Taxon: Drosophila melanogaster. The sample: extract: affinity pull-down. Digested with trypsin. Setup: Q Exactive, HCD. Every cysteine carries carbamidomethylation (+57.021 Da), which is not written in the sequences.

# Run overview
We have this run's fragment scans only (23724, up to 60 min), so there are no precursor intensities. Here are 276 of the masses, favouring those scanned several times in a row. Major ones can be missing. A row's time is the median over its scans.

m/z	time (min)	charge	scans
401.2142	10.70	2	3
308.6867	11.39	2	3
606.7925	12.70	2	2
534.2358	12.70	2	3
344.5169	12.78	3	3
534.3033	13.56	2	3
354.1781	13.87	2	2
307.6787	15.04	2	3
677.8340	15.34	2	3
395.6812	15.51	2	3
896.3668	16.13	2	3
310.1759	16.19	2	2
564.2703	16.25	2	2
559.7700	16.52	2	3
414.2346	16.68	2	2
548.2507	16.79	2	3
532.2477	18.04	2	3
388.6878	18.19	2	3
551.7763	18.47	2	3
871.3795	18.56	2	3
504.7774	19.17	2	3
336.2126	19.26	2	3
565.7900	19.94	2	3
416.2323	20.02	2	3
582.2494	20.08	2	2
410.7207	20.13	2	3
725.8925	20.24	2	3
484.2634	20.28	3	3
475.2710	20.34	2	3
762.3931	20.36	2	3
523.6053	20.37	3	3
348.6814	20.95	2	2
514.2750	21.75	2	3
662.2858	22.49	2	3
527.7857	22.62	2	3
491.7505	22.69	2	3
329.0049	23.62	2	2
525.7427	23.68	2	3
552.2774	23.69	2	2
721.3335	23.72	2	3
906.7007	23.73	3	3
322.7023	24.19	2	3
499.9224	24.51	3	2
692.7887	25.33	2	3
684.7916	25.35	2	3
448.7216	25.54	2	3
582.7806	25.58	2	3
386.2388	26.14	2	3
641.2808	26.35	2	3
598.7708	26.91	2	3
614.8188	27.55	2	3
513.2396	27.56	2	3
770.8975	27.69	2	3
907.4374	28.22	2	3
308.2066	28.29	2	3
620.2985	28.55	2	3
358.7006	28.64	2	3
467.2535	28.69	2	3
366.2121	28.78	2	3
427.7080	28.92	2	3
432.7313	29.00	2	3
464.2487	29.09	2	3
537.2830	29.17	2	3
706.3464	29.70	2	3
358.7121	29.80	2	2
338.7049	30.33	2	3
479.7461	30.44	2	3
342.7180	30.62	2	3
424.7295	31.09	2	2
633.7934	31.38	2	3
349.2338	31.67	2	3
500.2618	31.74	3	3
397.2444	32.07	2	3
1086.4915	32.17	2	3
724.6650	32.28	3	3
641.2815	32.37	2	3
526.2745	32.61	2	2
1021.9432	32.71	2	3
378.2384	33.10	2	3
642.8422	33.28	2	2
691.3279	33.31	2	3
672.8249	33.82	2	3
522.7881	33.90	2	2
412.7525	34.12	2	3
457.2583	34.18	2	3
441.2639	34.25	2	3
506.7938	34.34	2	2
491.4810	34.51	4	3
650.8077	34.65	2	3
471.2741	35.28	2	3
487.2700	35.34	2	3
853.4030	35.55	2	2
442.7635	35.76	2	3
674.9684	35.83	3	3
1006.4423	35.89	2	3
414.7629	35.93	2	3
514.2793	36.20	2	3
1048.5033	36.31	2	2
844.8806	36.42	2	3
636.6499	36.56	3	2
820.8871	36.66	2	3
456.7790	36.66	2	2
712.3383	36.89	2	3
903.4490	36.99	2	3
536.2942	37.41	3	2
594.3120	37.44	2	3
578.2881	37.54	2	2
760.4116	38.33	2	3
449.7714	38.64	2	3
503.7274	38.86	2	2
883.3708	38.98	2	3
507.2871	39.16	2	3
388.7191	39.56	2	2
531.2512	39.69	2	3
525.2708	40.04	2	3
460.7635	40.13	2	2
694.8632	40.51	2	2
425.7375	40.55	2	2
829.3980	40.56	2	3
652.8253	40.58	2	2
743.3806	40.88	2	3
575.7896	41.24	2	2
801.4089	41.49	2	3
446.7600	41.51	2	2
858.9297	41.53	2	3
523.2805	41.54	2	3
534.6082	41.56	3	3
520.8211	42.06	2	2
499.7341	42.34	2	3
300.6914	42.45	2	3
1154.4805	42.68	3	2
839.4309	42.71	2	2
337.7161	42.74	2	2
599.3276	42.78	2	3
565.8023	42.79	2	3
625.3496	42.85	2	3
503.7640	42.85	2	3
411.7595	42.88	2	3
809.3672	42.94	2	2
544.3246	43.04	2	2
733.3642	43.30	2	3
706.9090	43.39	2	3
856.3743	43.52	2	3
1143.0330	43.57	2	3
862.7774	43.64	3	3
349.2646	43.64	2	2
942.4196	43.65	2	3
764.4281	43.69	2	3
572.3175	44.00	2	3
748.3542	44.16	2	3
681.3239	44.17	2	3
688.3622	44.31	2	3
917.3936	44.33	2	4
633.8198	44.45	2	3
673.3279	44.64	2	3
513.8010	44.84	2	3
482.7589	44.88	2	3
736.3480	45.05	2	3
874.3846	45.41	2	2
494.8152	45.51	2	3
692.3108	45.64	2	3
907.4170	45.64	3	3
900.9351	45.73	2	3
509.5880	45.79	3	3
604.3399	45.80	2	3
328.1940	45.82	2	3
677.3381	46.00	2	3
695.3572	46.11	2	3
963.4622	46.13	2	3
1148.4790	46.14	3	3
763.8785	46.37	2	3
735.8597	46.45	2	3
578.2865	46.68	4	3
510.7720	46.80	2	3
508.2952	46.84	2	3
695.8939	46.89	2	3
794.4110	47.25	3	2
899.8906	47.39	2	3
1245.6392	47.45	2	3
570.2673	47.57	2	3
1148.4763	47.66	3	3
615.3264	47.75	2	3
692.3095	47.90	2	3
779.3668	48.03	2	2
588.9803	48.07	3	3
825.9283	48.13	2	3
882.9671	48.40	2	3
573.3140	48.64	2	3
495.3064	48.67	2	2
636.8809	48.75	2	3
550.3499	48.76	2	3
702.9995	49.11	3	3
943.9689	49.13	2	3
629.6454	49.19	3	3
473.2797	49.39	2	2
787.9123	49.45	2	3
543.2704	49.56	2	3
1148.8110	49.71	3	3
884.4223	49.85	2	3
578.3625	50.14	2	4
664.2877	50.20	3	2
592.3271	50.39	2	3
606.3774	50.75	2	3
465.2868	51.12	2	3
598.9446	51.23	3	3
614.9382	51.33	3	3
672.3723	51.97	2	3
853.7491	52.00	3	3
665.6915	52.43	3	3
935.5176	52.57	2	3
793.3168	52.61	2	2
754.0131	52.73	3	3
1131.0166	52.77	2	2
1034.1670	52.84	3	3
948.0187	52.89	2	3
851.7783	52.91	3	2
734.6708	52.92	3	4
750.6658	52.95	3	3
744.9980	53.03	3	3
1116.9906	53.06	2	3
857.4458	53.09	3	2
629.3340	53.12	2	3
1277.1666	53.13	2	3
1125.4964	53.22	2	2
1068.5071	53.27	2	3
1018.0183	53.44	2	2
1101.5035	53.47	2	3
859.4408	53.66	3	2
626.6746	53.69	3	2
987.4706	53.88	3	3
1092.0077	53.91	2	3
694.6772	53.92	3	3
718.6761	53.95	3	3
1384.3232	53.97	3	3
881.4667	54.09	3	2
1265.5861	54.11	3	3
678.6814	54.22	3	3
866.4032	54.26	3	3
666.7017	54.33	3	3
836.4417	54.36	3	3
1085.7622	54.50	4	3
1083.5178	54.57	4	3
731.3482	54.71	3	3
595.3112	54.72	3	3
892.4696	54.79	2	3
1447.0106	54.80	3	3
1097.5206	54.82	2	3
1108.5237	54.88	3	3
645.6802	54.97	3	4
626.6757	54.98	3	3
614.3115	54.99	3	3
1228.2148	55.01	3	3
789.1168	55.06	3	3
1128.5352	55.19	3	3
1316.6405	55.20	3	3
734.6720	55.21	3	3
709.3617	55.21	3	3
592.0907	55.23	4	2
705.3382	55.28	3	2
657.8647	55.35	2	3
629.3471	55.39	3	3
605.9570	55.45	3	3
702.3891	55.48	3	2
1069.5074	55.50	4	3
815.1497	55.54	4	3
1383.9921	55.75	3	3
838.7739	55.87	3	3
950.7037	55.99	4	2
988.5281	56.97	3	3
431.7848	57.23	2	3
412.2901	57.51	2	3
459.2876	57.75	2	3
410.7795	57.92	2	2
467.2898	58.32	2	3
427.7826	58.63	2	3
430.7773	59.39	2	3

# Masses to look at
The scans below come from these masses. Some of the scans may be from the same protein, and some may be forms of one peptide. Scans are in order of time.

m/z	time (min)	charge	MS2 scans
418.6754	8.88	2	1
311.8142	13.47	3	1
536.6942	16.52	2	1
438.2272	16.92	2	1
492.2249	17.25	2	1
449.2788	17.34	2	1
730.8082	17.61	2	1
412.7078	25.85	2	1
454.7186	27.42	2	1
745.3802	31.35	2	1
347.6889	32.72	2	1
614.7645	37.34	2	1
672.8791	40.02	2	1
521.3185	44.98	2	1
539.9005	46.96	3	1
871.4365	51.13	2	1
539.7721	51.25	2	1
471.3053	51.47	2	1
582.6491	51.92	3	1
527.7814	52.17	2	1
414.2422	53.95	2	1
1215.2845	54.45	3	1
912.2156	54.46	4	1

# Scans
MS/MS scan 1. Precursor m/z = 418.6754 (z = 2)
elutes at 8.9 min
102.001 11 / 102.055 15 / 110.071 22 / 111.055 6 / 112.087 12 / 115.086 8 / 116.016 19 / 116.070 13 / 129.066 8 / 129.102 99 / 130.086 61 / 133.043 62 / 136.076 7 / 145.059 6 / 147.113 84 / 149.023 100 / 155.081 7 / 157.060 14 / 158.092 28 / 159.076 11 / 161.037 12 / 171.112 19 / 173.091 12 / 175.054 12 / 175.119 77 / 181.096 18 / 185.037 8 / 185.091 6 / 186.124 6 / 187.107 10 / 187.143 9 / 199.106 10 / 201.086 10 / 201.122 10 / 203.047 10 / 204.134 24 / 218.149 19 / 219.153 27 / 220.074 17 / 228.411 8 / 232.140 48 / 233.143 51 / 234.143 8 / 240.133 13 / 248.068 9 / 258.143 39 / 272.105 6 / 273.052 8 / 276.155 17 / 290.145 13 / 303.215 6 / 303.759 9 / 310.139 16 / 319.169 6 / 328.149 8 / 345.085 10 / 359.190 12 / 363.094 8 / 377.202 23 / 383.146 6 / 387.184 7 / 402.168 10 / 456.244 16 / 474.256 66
Interpreted peaks:
mz,ion
129.102,y1-H2O
147.113,y1
474.256,y4
133.043,a1
130.086,y1-NH3
258.143,y2-H2O
377.202,y3
220.074,a2
276.155,y2
456.244,y4-H2O
310.139,int PTE-H2O
102.055,imm E
359.190,y3-H2O
345.085,b3-H2O
248.068,b2
363.094,b3
328.149,int PTE
Best candidate: CSDPTEK (0.99)

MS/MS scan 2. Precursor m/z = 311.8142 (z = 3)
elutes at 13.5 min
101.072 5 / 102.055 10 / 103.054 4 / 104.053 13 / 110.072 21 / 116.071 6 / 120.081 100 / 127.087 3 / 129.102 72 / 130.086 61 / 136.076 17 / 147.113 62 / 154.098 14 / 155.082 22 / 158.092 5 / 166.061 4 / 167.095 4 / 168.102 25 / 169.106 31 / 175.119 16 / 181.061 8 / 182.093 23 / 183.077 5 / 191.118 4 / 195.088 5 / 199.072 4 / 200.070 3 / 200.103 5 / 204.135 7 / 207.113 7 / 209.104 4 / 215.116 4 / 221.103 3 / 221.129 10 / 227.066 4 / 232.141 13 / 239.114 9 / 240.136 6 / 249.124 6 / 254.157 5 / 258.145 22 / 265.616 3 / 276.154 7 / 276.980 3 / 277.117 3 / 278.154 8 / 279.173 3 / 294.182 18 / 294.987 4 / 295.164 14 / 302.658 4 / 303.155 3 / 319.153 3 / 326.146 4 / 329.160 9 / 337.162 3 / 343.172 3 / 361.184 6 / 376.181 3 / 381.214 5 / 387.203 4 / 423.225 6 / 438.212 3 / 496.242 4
Interpreted peaks: none made
Best candidate: unidentified

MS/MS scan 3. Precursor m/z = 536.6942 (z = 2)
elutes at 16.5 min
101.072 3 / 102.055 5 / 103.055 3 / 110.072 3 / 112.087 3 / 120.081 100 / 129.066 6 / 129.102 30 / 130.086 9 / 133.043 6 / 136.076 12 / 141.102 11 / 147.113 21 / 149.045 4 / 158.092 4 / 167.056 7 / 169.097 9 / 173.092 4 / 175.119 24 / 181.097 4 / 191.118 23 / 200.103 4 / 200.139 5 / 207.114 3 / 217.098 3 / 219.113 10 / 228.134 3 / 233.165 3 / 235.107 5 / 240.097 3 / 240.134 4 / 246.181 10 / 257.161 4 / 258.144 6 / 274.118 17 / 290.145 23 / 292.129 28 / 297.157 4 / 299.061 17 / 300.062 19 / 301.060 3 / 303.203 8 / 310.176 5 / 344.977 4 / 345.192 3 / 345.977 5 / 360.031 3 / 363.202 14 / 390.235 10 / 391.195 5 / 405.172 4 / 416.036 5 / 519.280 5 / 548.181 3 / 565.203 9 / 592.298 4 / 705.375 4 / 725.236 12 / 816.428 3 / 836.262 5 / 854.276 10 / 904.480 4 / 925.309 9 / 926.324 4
Interpreted peaks:
mz,ion
120.081,imm F
175.119,y1
191.118,a2
290.145,y2
725.236,y5
219.113,b2
854.276,y6
925.309,y7
565.203,y4
133.043,imm C(cam)
836.262,y6-H2O
102.055,imm E
405.172,y3
158.092,y1-NH3
112.087,imm R-NH3
548.181,y4-NH3
Best candidate: FAECCDDR (0.99)

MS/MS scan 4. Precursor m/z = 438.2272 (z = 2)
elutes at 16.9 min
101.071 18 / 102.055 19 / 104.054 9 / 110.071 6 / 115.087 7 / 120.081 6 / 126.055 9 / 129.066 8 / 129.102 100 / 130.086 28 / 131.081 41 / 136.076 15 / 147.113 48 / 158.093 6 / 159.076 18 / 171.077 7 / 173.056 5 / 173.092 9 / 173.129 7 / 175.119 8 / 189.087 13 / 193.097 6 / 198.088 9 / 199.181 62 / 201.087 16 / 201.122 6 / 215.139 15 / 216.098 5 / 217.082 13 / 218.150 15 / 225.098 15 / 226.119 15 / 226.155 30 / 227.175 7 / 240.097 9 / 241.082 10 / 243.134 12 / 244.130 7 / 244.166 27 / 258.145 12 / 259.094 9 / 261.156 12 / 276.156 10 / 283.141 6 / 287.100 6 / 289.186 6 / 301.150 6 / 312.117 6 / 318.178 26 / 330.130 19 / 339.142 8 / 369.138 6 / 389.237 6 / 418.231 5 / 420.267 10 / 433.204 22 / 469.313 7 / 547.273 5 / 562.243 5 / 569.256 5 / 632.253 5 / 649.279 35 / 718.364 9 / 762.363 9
Interpreted peaks:
mz,ion
129.102,y1-H2O
199.181,a2
147.113,y1
649.279,y6
130.086,y1-NH3
318.178,y3
433.204,y4
102.055,imm E
261.156,y2
762.363,y7
244.130,y2-NH3
227.175,b2
301.150,y3-NH3
287.100,int DGN
562.243,y5
632.253,y6-NH3
Best candidate: LLSEDGNK (0.99)

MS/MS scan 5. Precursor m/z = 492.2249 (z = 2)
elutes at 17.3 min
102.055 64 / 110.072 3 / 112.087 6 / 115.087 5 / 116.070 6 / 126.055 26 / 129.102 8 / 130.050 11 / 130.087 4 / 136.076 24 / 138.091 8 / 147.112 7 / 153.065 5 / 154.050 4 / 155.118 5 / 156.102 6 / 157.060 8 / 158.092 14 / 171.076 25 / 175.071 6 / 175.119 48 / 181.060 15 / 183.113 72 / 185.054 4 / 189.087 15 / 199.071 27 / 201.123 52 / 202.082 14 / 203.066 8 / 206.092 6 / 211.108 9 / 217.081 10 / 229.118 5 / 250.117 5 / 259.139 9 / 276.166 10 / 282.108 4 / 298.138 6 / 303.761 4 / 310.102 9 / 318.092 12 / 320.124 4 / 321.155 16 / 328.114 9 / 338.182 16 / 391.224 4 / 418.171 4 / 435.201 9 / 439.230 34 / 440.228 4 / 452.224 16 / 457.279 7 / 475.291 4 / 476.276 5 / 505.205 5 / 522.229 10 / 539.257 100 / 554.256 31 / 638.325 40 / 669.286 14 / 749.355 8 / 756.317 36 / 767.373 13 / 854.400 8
Interpreted peaks:
mz,ion
539.257,y4
102.055,a1
201.123,int EV-CO
175.119,y1
638.325,y5
199.071,b2-H2O
136.076,imm Y
321.155,y2-NH3
338.182,y2
452.224,y3
189.087,a2
158.092,y1-NH3
202.082,int SN
767.373,y6
522.229,y4-NH3
217.081,b2
328.114,b3-H2O
211.108,int EV-H2O
435.201,y3-NH3
854.400,y7
749.355,y6-H2O
112.087,imm R-NH3
229.118,int EV
Best candidate: ESEVSNYR (0.99)

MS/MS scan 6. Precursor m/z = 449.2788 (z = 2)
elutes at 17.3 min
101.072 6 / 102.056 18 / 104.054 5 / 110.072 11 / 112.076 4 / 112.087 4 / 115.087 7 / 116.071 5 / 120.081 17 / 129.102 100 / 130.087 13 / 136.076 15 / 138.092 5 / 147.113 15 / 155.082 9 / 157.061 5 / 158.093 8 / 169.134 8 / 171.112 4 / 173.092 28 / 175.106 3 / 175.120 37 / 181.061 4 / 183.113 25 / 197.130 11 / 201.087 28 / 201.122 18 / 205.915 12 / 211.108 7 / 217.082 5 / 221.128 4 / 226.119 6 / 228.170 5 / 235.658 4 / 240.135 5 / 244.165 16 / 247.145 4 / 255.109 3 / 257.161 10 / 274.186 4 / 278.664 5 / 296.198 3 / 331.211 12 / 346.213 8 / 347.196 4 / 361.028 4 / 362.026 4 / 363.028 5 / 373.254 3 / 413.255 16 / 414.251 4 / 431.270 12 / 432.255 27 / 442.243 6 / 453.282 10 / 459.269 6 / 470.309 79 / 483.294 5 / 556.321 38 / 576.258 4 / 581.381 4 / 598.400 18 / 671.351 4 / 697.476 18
Interpreted peaks:
mz,ion
470.309,y4
175.120,y1
173.092,a2
201.087,b2
598.400,y5
102.056,imm E
697.476,y6
453.282,y4-NH3
257.161,y2-NH3
158.093,y1-NH3
235.658,y4++
112.087,imm R-NH3
274.186,y2
581.381,y5-NH3
296.198,int PVV
373.254,y3
Best candidate: AEVKPVVR (0.99)
Likely interfering peptide: EVDPQGVR, charge 2, m/z 450.23; its peaks: y3 331.211, y4 459.269, y5 556.321, y6 671.351

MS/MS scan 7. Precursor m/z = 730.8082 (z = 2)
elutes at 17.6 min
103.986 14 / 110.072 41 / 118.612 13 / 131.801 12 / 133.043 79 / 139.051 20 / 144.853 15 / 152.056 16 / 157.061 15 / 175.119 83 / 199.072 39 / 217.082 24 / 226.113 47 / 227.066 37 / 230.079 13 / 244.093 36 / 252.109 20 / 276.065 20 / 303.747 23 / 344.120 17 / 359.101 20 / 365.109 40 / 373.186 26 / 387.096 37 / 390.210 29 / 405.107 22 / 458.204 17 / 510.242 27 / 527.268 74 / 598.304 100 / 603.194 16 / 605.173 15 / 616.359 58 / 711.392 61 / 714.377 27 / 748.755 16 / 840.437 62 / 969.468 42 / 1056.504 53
Interpreted peaks:
mz,ion
598.304,y5
175.119,y1
133.043,imm C(cam)
527.268,y4
840.437,y7
711.392,y6
1056.504,y9
969.468,y8
110.072,imm H
387.096,b3-H2O
227.066,b2-H2O
390.210,y3
510.242,y4-NH3
373.186,y3-NH3
217.082,a2
405.107,b3
276.065,int DC
252.109,int HN
Best candidate: EDCSEELAHNTR (0.99)

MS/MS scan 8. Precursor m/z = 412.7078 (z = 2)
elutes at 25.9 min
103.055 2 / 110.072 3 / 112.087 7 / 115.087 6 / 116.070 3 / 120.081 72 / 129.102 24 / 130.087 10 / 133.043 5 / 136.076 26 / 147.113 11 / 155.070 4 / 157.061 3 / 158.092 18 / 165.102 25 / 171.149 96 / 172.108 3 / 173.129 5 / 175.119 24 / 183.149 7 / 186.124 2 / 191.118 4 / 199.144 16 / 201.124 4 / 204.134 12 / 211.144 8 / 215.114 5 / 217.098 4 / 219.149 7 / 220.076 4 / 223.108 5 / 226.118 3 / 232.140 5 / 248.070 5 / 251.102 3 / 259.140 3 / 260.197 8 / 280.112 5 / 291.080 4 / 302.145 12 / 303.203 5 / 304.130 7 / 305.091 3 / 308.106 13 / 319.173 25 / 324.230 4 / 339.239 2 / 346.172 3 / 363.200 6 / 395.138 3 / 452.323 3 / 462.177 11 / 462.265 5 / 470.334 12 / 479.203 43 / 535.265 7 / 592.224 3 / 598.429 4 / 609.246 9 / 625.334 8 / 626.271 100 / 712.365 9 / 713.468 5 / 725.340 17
Interpreted peaks:
mz,ion
626.271,y5
171.149,a2
120.081,imm F
479.203,y4
319.173,y3
175.119,y1
158.092,y1-NH3
725.340,y6
199.144,b2
308.106,int FC
302.145,y3-NH3
462.177,y4-NH3
609.246,y5-NH3
112.087,imm R-NH3
133.043,imm C(cam)
215.114,y2-NH3
248.070,int CS
280.112,int FC-CO
232.140,y2
220.076,int CS-CO
305.091,int CSG
395.138,int FCS
Best candidate: VVFCSGR (0.99)

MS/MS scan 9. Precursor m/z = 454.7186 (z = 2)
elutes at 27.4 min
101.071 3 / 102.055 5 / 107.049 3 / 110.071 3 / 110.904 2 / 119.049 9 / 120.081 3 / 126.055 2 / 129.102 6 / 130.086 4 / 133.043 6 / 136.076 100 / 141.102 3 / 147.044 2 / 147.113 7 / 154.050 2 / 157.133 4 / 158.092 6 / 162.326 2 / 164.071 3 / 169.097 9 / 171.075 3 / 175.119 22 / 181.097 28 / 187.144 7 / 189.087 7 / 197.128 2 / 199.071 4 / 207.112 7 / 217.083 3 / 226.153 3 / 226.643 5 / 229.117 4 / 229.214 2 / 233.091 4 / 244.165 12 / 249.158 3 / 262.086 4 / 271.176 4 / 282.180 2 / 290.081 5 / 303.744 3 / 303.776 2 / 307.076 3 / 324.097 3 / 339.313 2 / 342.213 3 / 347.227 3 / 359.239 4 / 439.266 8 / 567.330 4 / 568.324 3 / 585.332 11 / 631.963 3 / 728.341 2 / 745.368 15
Interpreted peaks:
mz,ion
136.076,imm Y
175.119,y1
745.368,y6
585.332,y5
169.097,int PA
439.266,y4-NH3
158.092,y1-NH3
133.043,imm C(cam)
290.081,int CE
102.055,imm E
359.239,y3
271.176,y2-NH3
567.330,y5-H2O
262.086,int CE-CO
141.102,int PA-CO
324.097,b2
342.213,y3-NH3
728.341,y6-NH3
282.180,int PAI
Best candidate: YCEPAIR (0.95)

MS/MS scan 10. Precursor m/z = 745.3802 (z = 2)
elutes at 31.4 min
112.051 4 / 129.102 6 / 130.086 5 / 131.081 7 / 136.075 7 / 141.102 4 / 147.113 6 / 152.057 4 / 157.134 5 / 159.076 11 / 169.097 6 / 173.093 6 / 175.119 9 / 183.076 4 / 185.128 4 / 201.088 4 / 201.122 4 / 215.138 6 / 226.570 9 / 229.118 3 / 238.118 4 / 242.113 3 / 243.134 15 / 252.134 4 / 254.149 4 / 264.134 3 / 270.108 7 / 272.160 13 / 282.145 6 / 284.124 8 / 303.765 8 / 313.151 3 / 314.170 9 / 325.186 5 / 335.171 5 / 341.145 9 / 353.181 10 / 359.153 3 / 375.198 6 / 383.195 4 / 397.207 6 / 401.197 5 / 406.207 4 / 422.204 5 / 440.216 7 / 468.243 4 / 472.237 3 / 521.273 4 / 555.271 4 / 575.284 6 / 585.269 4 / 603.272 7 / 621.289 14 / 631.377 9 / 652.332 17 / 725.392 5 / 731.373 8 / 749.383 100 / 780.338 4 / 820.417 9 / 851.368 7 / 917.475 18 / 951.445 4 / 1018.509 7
Interpreted peaks:
mz,ion
749.383,y7
917.475,y9
652.332,y6
243.134,int IE
272.160,b3
159.076,b2
353.181,int APPS
314.170,int AIE
820.417,y8
731.373,y7-H2O
440.216,int PPSAS
136.075,imm Y
1018.509,y10
131.081,a2
603.272,int PPSASY
173.093,int AT
147.113,y1
282.145,int PPS
215.138,int IE-CO
169.097,int PA
129.102,y1-H2O
375.198,y7++
397.207,y3
401.197,b4
130.086,y1-NH3
157.134,int AI-CO
141.102,int PA-CO
183.076,int EA-H2O
201.088,int EA
383.195,b4-H2O
468.243,y4
555.271,y5
254.149,b3-H2O
185.128,int AI
521.273,int PAPPSA
472.237,b5
264.134,int PPS-H2O
Best candidate: SAIEATPAPPSASYK (0.99)

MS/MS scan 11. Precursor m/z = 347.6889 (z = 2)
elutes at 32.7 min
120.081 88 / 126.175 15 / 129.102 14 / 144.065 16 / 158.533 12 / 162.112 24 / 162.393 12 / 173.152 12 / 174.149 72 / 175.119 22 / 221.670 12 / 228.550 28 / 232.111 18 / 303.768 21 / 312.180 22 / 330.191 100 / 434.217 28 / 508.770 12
Interpreted peaks: none made
Best candidate: no confident match

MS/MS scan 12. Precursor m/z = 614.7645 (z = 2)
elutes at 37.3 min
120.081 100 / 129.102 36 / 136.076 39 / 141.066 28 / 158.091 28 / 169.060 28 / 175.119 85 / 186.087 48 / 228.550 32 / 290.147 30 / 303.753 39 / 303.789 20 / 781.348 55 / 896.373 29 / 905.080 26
Interpreted peaks:
mz,ion
120.081,imm F
175.119,y1
781.348,y6
186.087,b2
290.147,y2
896.373,y7
169.060,b2-NH3
158.091,a2
Best candidate: ANFDTNFEDR (0.99)

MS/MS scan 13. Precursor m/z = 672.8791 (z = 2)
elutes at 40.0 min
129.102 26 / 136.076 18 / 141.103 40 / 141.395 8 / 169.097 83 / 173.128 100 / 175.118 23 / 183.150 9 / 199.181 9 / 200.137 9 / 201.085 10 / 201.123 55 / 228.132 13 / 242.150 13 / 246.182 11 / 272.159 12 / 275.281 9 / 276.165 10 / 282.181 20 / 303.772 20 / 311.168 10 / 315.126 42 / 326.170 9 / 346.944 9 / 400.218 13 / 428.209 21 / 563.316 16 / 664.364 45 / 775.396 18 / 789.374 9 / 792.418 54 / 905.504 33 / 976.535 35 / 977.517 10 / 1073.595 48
Interpreted peaks:
mz,ion
173.128,a2
169.097,int AP
201.123,b2
792.418,y7
1073.595,y10
664.364,y6
141.103,int AP-CO
976.535,y9
905.504,y8
175.118,y1
282.181,int IAP
775.396,y7-NH3
563.316,y5
242.150,int IQ
272.159,b3
276.165,y2
Best candidate: SIAPAIQTVTSTR (0.99)

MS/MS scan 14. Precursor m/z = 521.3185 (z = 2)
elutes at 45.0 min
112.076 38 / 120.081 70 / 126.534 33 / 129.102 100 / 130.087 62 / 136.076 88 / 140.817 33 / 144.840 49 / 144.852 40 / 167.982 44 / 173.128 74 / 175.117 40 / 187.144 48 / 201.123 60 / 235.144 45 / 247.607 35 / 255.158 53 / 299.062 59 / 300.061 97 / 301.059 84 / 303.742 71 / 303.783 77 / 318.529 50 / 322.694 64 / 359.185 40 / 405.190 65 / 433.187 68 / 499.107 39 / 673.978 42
Interpreted peaks: none made
Best candidate: no peptide assigned

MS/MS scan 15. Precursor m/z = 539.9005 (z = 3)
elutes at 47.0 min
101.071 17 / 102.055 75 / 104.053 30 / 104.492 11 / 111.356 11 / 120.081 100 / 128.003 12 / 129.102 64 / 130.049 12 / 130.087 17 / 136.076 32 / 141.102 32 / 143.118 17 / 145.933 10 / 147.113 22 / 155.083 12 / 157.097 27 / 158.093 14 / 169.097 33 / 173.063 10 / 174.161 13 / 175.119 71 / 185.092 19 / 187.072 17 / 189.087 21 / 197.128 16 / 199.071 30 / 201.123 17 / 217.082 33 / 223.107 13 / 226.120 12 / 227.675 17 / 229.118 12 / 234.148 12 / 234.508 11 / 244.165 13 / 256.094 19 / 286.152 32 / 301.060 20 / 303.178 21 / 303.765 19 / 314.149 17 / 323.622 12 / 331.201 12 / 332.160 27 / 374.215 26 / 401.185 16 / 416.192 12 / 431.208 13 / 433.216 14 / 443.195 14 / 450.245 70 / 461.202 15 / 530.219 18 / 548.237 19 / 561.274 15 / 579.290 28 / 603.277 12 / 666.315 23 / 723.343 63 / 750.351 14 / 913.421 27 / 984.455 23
Interpreted peaks:
mz,ion
120.081,imm F
102.055,imm E
175.119,y1
450.245,y3
723.343,y6
217.082,int SE
286.152,y2-NH3
104.053,imm M
199.071,int SE-H2O
579.290,y4
332.160,b3
157.097,a2
666.315,y5
303.178,y2
189.087,int SE-CO
185.092,b2
548.237,b5
530.219,b5-H2O
187.072,int EG
314.149,b3-H2O
101.071,imm Q
401.185,b4-H2O
561.274,y4-H2O
461.202,y8-H2O++
158.093,y1-NH3
433.216,y3-NH3
Best candidate: SPFSEMSEGSEFQR (0.99)

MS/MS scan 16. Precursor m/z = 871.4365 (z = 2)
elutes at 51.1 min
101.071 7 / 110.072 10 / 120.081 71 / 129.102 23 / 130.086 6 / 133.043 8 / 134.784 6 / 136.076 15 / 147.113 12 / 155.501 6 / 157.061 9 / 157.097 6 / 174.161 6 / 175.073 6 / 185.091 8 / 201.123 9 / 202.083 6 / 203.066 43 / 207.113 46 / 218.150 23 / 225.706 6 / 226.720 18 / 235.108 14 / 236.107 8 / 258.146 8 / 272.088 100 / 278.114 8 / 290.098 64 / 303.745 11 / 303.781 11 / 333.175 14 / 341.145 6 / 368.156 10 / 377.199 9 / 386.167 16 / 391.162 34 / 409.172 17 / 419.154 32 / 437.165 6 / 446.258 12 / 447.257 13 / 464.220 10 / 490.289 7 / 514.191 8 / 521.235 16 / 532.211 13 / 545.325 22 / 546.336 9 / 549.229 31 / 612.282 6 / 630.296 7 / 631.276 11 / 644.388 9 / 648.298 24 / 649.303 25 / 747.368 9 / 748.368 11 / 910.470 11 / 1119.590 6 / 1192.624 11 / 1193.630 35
Interpreted peaks:
mz,ion
272.088,b3-H2O
120.081,imm F
290.098,b3
207.113,int SF-CO
203.066,b2
419.154,b4-H2O
549.229,int PSSNY
648.298,int PSSNYV
129.102,y1-H2O
218.150,y2
545.325,y5
409.172,a4
386.167,int PSSN
136.076,imm Y
333.175,y3
235.108,int SF
147.113,y1
446.258,y4
1192.624,y11
201.123,y2-NH3
644.388,y6
185.091,int PS
278.114,int NY
437.165,b4
157.097,int PS-CO
130.086,y1-NH3
175.073,a2
202.083,int SN
Best candidate: SDSFIPSSNYVVIDAK (0.99)

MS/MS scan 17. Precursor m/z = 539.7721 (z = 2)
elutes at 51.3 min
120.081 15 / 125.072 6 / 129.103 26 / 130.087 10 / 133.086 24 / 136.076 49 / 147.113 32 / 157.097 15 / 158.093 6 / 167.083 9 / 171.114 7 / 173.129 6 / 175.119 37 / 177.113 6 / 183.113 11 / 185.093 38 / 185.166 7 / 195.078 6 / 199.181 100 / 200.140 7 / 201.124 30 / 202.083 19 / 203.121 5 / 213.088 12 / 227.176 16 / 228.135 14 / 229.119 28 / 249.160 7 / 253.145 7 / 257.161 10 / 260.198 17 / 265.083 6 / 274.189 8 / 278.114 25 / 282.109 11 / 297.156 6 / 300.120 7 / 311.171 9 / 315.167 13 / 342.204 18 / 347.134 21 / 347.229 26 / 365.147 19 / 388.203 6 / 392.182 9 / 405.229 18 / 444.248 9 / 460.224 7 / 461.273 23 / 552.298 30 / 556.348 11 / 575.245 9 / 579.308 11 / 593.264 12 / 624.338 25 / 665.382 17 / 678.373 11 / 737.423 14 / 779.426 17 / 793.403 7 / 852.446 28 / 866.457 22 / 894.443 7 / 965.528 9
Interpreted peaks:
mz,ion
185.093,a2
175.119,y1
552.298,y4
866.457,y7
405.229,y3
779.426,y6
665.382,y5
120.081,imm F
315.167,int SNL
213.088,b2
282.109,b3-H2O
257.161,y2-NH3
274.189,y2
300.120,b3
195.078,b2-H2O
297.156,int SNL-H2O
158.093,y1-NH3
388.203,y3-NH3
Best candidate: DPSNLFMVR (0.99)
Likely interfering peptide: ILDIYNSLK, charge 2, m/z 539.81; its peaks: y1 147.113, b2 227.176, y2 260.198, b3 342.204, y3 347.229, y4 461.273, y5 624.338, y6 737.423, y7 852.446, y8 965.528

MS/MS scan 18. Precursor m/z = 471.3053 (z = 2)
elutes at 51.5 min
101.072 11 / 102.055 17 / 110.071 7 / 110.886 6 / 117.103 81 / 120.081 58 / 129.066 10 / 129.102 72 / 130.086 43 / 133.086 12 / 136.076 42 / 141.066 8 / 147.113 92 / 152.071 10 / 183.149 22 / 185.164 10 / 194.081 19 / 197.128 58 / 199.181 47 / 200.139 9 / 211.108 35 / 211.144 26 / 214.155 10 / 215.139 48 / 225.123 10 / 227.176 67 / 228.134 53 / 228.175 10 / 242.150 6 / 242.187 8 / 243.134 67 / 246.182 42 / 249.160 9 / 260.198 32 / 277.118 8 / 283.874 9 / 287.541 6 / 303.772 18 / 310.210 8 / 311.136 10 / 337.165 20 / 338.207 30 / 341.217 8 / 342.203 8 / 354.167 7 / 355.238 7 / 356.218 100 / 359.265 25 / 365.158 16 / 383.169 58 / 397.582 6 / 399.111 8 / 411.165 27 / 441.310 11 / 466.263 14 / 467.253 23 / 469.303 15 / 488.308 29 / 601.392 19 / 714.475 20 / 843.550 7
Interpreted peaks:
mz,ion
356.218,int LIE
147.113,y1
129.102,y1-H2O
228.134,b2
130.086,y1-NH3
246.182,y2
211.108,b2-NH3
338.207,int LIE-H2O
488.308,y4
359.265,y3
714.475,y6
601.392,y5
102.055,imm E
469.303,int LIEL
101.072,imm Q
200.139,a2
342.203,int ELV
341.217,b3
Best candidate: VQLIELVK (0.99)

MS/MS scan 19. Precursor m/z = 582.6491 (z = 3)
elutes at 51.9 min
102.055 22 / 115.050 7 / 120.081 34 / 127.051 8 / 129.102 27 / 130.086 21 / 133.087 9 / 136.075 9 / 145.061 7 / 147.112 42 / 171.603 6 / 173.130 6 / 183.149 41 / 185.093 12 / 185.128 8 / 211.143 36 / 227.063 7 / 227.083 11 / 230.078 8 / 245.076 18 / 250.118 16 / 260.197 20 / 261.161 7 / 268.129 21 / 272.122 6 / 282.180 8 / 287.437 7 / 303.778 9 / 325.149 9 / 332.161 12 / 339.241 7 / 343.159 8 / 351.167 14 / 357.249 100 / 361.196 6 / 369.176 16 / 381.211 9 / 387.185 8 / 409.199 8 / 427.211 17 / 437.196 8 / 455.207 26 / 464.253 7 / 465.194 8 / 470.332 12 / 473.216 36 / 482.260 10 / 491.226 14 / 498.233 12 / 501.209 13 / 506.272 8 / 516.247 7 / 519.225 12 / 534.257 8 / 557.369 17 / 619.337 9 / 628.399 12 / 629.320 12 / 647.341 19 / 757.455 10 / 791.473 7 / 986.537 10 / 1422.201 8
Interpreted peaks:
mz,ion
357.249,y3
147.112,y1
183.149,a2
211.143,b2
120.081,imm F
129.102,y1-H2O
102.055,imm E
130.086,y1-NH3
260.197,y2
647.341,b6
245.076,int DE
557.369,y5
470.332,y4
628.399,y6
185.093,int PS
629.320,b6-H2O
482.260,b5-H2O
757.455,y7
381.211,b4-H2O
230.078,int GGD
343.159,int IGGD
387.185,int PSTT
534.257,int PSTTF
115.050,int GG
261.161,int FI
339.241,y3-H2O
Best candidate: LPSTTFIGGDEASLPLK (0.99)

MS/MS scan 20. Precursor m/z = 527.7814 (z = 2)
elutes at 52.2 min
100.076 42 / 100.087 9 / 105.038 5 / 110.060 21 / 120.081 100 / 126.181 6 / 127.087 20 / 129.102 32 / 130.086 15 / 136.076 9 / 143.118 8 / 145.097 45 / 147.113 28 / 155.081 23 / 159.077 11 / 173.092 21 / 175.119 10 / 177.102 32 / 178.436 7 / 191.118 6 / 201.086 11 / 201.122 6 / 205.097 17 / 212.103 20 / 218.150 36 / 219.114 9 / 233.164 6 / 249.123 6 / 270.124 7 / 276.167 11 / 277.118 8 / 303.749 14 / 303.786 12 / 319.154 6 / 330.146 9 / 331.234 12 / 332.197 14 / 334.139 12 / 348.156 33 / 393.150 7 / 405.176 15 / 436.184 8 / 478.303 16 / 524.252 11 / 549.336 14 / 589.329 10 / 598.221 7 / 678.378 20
Interpreted peaks:
mz,ion
120.081,imm F
145.097,a2
218.150,y2
348.156,int FEA
129.102,y1-H2O
177.102,int GF-CO
147.113,y1
155.081,b2-H2O
173.092,b2
212.103,b3-H2O
678.378,y6
205.097,int GF
478.303,y4
130.086,y1-NH3
405.176,int GFEA
332.197,int AFL
549.336,y5
334.139,int GFE
331.234,y3
201.086,int EA
159.077,int TG
219.114,int AF
330.146,int FEA-H2O
277.118,int FE
249.123,int FE-CO
191.118,int AF-CO
201.122,y2-NH3
Best candidate: ATGFEAFLAK (0.99)

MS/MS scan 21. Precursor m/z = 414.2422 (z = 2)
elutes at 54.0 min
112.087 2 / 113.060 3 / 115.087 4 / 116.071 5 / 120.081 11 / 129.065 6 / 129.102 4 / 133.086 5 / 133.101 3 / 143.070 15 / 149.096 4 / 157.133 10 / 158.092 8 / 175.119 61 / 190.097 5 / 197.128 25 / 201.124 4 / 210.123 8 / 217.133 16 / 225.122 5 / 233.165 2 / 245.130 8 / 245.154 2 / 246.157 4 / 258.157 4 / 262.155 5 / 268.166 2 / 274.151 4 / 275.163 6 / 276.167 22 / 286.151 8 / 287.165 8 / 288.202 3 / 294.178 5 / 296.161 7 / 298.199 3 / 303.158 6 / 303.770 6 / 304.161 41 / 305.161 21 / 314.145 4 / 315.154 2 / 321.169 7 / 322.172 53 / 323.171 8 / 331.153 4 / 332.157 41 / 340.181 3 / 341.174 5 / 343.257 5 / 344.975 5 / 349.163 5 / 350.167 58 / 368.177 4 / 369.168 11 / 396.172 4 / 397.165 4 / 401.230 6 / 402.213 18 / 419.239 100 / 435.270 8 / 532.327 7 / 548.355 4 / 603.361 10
Interpreted peaks:
mz,ion
419.239,y3
175.119,y1
197.128,a2
305.161,y2-NH3
402.213,y3-NH3
120.081,imm F
603.361,y5
158.092,y1-NH3
532.327,y4
296.161,b3
401.230,y3-H2O
225.122,b2
112.087,imm R-NH3
268.166,a3
Best candidate: [Gln->pyro-Glu]-QIALPFR (0.90)

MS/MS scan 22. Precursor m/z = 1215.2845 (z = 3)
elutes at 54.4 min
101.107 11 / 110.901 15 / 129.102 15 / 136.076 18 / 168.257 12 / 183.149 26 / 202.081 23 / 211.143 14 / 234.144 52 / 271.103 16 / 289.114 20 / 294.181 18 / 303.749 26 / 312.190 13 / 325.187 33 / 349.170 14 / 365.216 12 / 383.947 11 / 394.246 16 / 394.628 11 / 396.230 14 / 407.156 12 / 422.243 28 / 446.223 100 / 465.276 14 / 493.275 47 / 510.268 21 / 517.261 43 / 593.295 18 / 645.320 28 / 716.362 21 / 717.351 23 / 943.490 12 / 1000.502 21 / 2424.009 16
Interpreted peaks:
mz,ion
446.223,y4
234.144,y2
493.275,int PPNLA
517.261,y5
325.187,int PNL
422.243,int PPNL
645.320,y7
183.149,int LP-CO
202.081,b2
716.362,y8
1000.502,y12
510.268,int PVQAN
289.114,b3
136.076,imm Y
294.181,int TLP-H2O
271.103,b3-H2O
129.102,y1-H2O
349.170,y3
211.143,int LP
312.190,int TLP
943.490,y11
101.107,imm K
Best candidate: SNSYVSPPNLAPVQANTLPLTAFNFGGAVAGAAPDSK (0.90)

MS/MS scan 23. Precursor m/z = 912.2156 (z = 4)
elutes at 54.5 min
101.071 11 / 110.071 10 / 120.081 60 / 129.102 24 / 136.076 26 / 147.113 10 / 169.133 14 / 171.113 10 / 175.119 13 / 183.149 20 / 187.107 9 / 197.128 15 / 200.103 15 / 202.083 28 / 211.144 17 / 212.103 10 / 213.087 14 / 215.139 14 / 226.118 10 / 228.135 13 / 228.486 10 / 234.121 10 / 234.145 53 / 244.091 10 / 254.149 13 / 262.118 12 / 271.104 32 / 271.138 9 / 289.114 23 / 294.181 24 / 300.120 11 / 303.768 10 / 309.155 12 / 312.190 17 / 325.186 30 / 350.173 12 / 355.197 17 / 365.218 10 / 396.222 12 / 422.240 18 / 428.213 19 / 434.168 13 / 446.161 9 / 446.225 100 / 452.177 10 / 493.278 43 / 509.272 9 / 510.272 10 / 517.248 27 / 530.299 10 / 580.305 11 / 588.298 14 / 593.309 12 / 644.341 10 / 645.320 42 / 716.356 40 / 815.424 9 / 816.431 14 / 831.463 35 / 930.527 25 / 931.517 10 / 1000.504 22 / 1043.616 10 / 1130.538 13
Interpreted peaks:
mz,ion
446.225,y4
120.081,imm F
234.145,y2
493.278,int PPNLA
645.320,y7
716.356,y8
271.104,b3-H2O
325.186,int PNL
202.083,b2
136.076,imm Y
129.102,y1-H2O
294.181,int TLP-H2O
289.114,b3
1000.504,y12
183.149,int LP-CO
428.213,y4-H2O
422.240,int PPNL
312.190,int TLP
211.144,int LP
197.128,int PV
200.103,int QA
816.431,y9 M+1
588.298,y6
169.133,int PV-CO
215.139,int TL
213.087,int PD
434.168,b4-H2O
1130.538,b11
228.135,int NL
350.173,y8-NH3++
396.222,int PNLA
262.118,int FN
309.155,int PPN
300.120,int PDS
101.071,imm Q
147.113,y1
452.177,b4
530.299,int PLTAF
212.103,int PN
644.341,int PLTAFN
234.121,int FN-CO
171.113,int AV
271.138,int AGAA
187.107,int VS
815.424,y9
Best candidate: SNSYVSPPNLAPVQANTLPLTAFNFGGAVAGAAPDSK selected as M+2 (0.70) / SNSYVSPPNLAPVQAN[Deamidated]TLPLTAFNFGGAVAGAAPDSK selected as M+1 (0.10) / SNSYVSPPNLAPVQANTLPLTAFN[Deamidated]FGGAVAGAAPDSK selected as M+1 (0.10)

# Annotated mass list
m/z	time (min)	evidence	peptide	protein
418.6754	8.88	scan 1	CSDPTEK	SmydA-9
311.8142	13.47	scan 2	not assigned	-
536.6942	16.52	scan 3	FAECCDDR	Torsin
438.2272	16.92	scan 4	LLSEDGNK	Rpn1
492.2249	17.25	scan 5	ESEVSNYR	Torsin
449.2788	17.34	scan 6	AEVKPVVR	futsch
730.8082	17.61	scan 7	EDCSEELAHNTR	SmydA-9
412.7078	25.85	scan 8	VVFCSGR	Ogdh1
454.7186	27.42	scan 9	YCEPAIR	Rpn1
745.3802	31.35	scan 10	SAIEATPAPPSASYK	futsch
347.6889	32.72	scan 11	not assigned	-
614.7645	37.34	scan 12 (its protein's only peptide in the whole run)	ANFDTNFEDR	Cyfip (rests on one peptide)
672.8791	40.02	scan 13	SIAPAIQTVTSTR	futsch
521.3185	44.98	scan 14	not assigned	-
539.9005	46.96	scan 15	SPFSEMSEGSEFQR	Ogdh1
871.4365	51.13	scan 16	SDSFIPSSNYVVIDAK	SmydA-9
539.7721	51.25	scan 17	DPSNLFMVR	Rpn1
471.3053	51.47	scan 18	VQLIELVK	Rpn1
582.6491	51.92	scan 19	LPSTTFIGGDEASLPLK	Ogdh1
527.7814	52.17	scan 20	ATGFEAFLAK	Ogdh1
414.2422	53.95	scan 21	[Gln->pyro-Glu]-QIALPFR	Ogdh1
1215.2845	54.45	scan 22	SNSYVSPPNLAPVQANTLPLTAFNFGGAVAGAAPDSK	Ogdh1
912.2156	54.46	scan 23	SNSYVSPPNLAPVQANTLPLTAFNFGGAVAGAAPDSK selected as M+2 (uncertain)	Ogdh1

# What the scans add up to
- Scans 1, 7 and 16: 3 peptides of RE62495p (SmydA-9, Q8SYH2). These scans cover residues 280-286, 361-376 and 388-399 of its 500 residues.
- Scans 3 and 5: 2 peptides of Torsin-like protein (Torsin, O77277). These scans cover residues 50-57 and 147-154 of its 340 residues.
- Scans 4, 9, 17 and 18: 4 peptides of 26S proteasome non-ATPase regulatory subunit 2 (Rpn1, Q9VW54). These scans cover residues 178-185, 386-393, 692-698 and 766-774 of its 919 residues.
- Scans 6, 10 and 13: 3 peptides of Microtubule-associated protein futsch (futsch, Q9W596). These scans cover residues 578-590, 595-609 and 765-772 of its 5495 residues.
- Scans 8, 15, 19, 20, 21, 22 and 23: 6 peptides of 2-oxoglutarate dehydrogenase, mitochondrial (Ogdh1, A8JNU6). These scans cover residues 86-122, 183-199, 256-265, 837-843, 862-875 and 893-899 of its 1105 residues.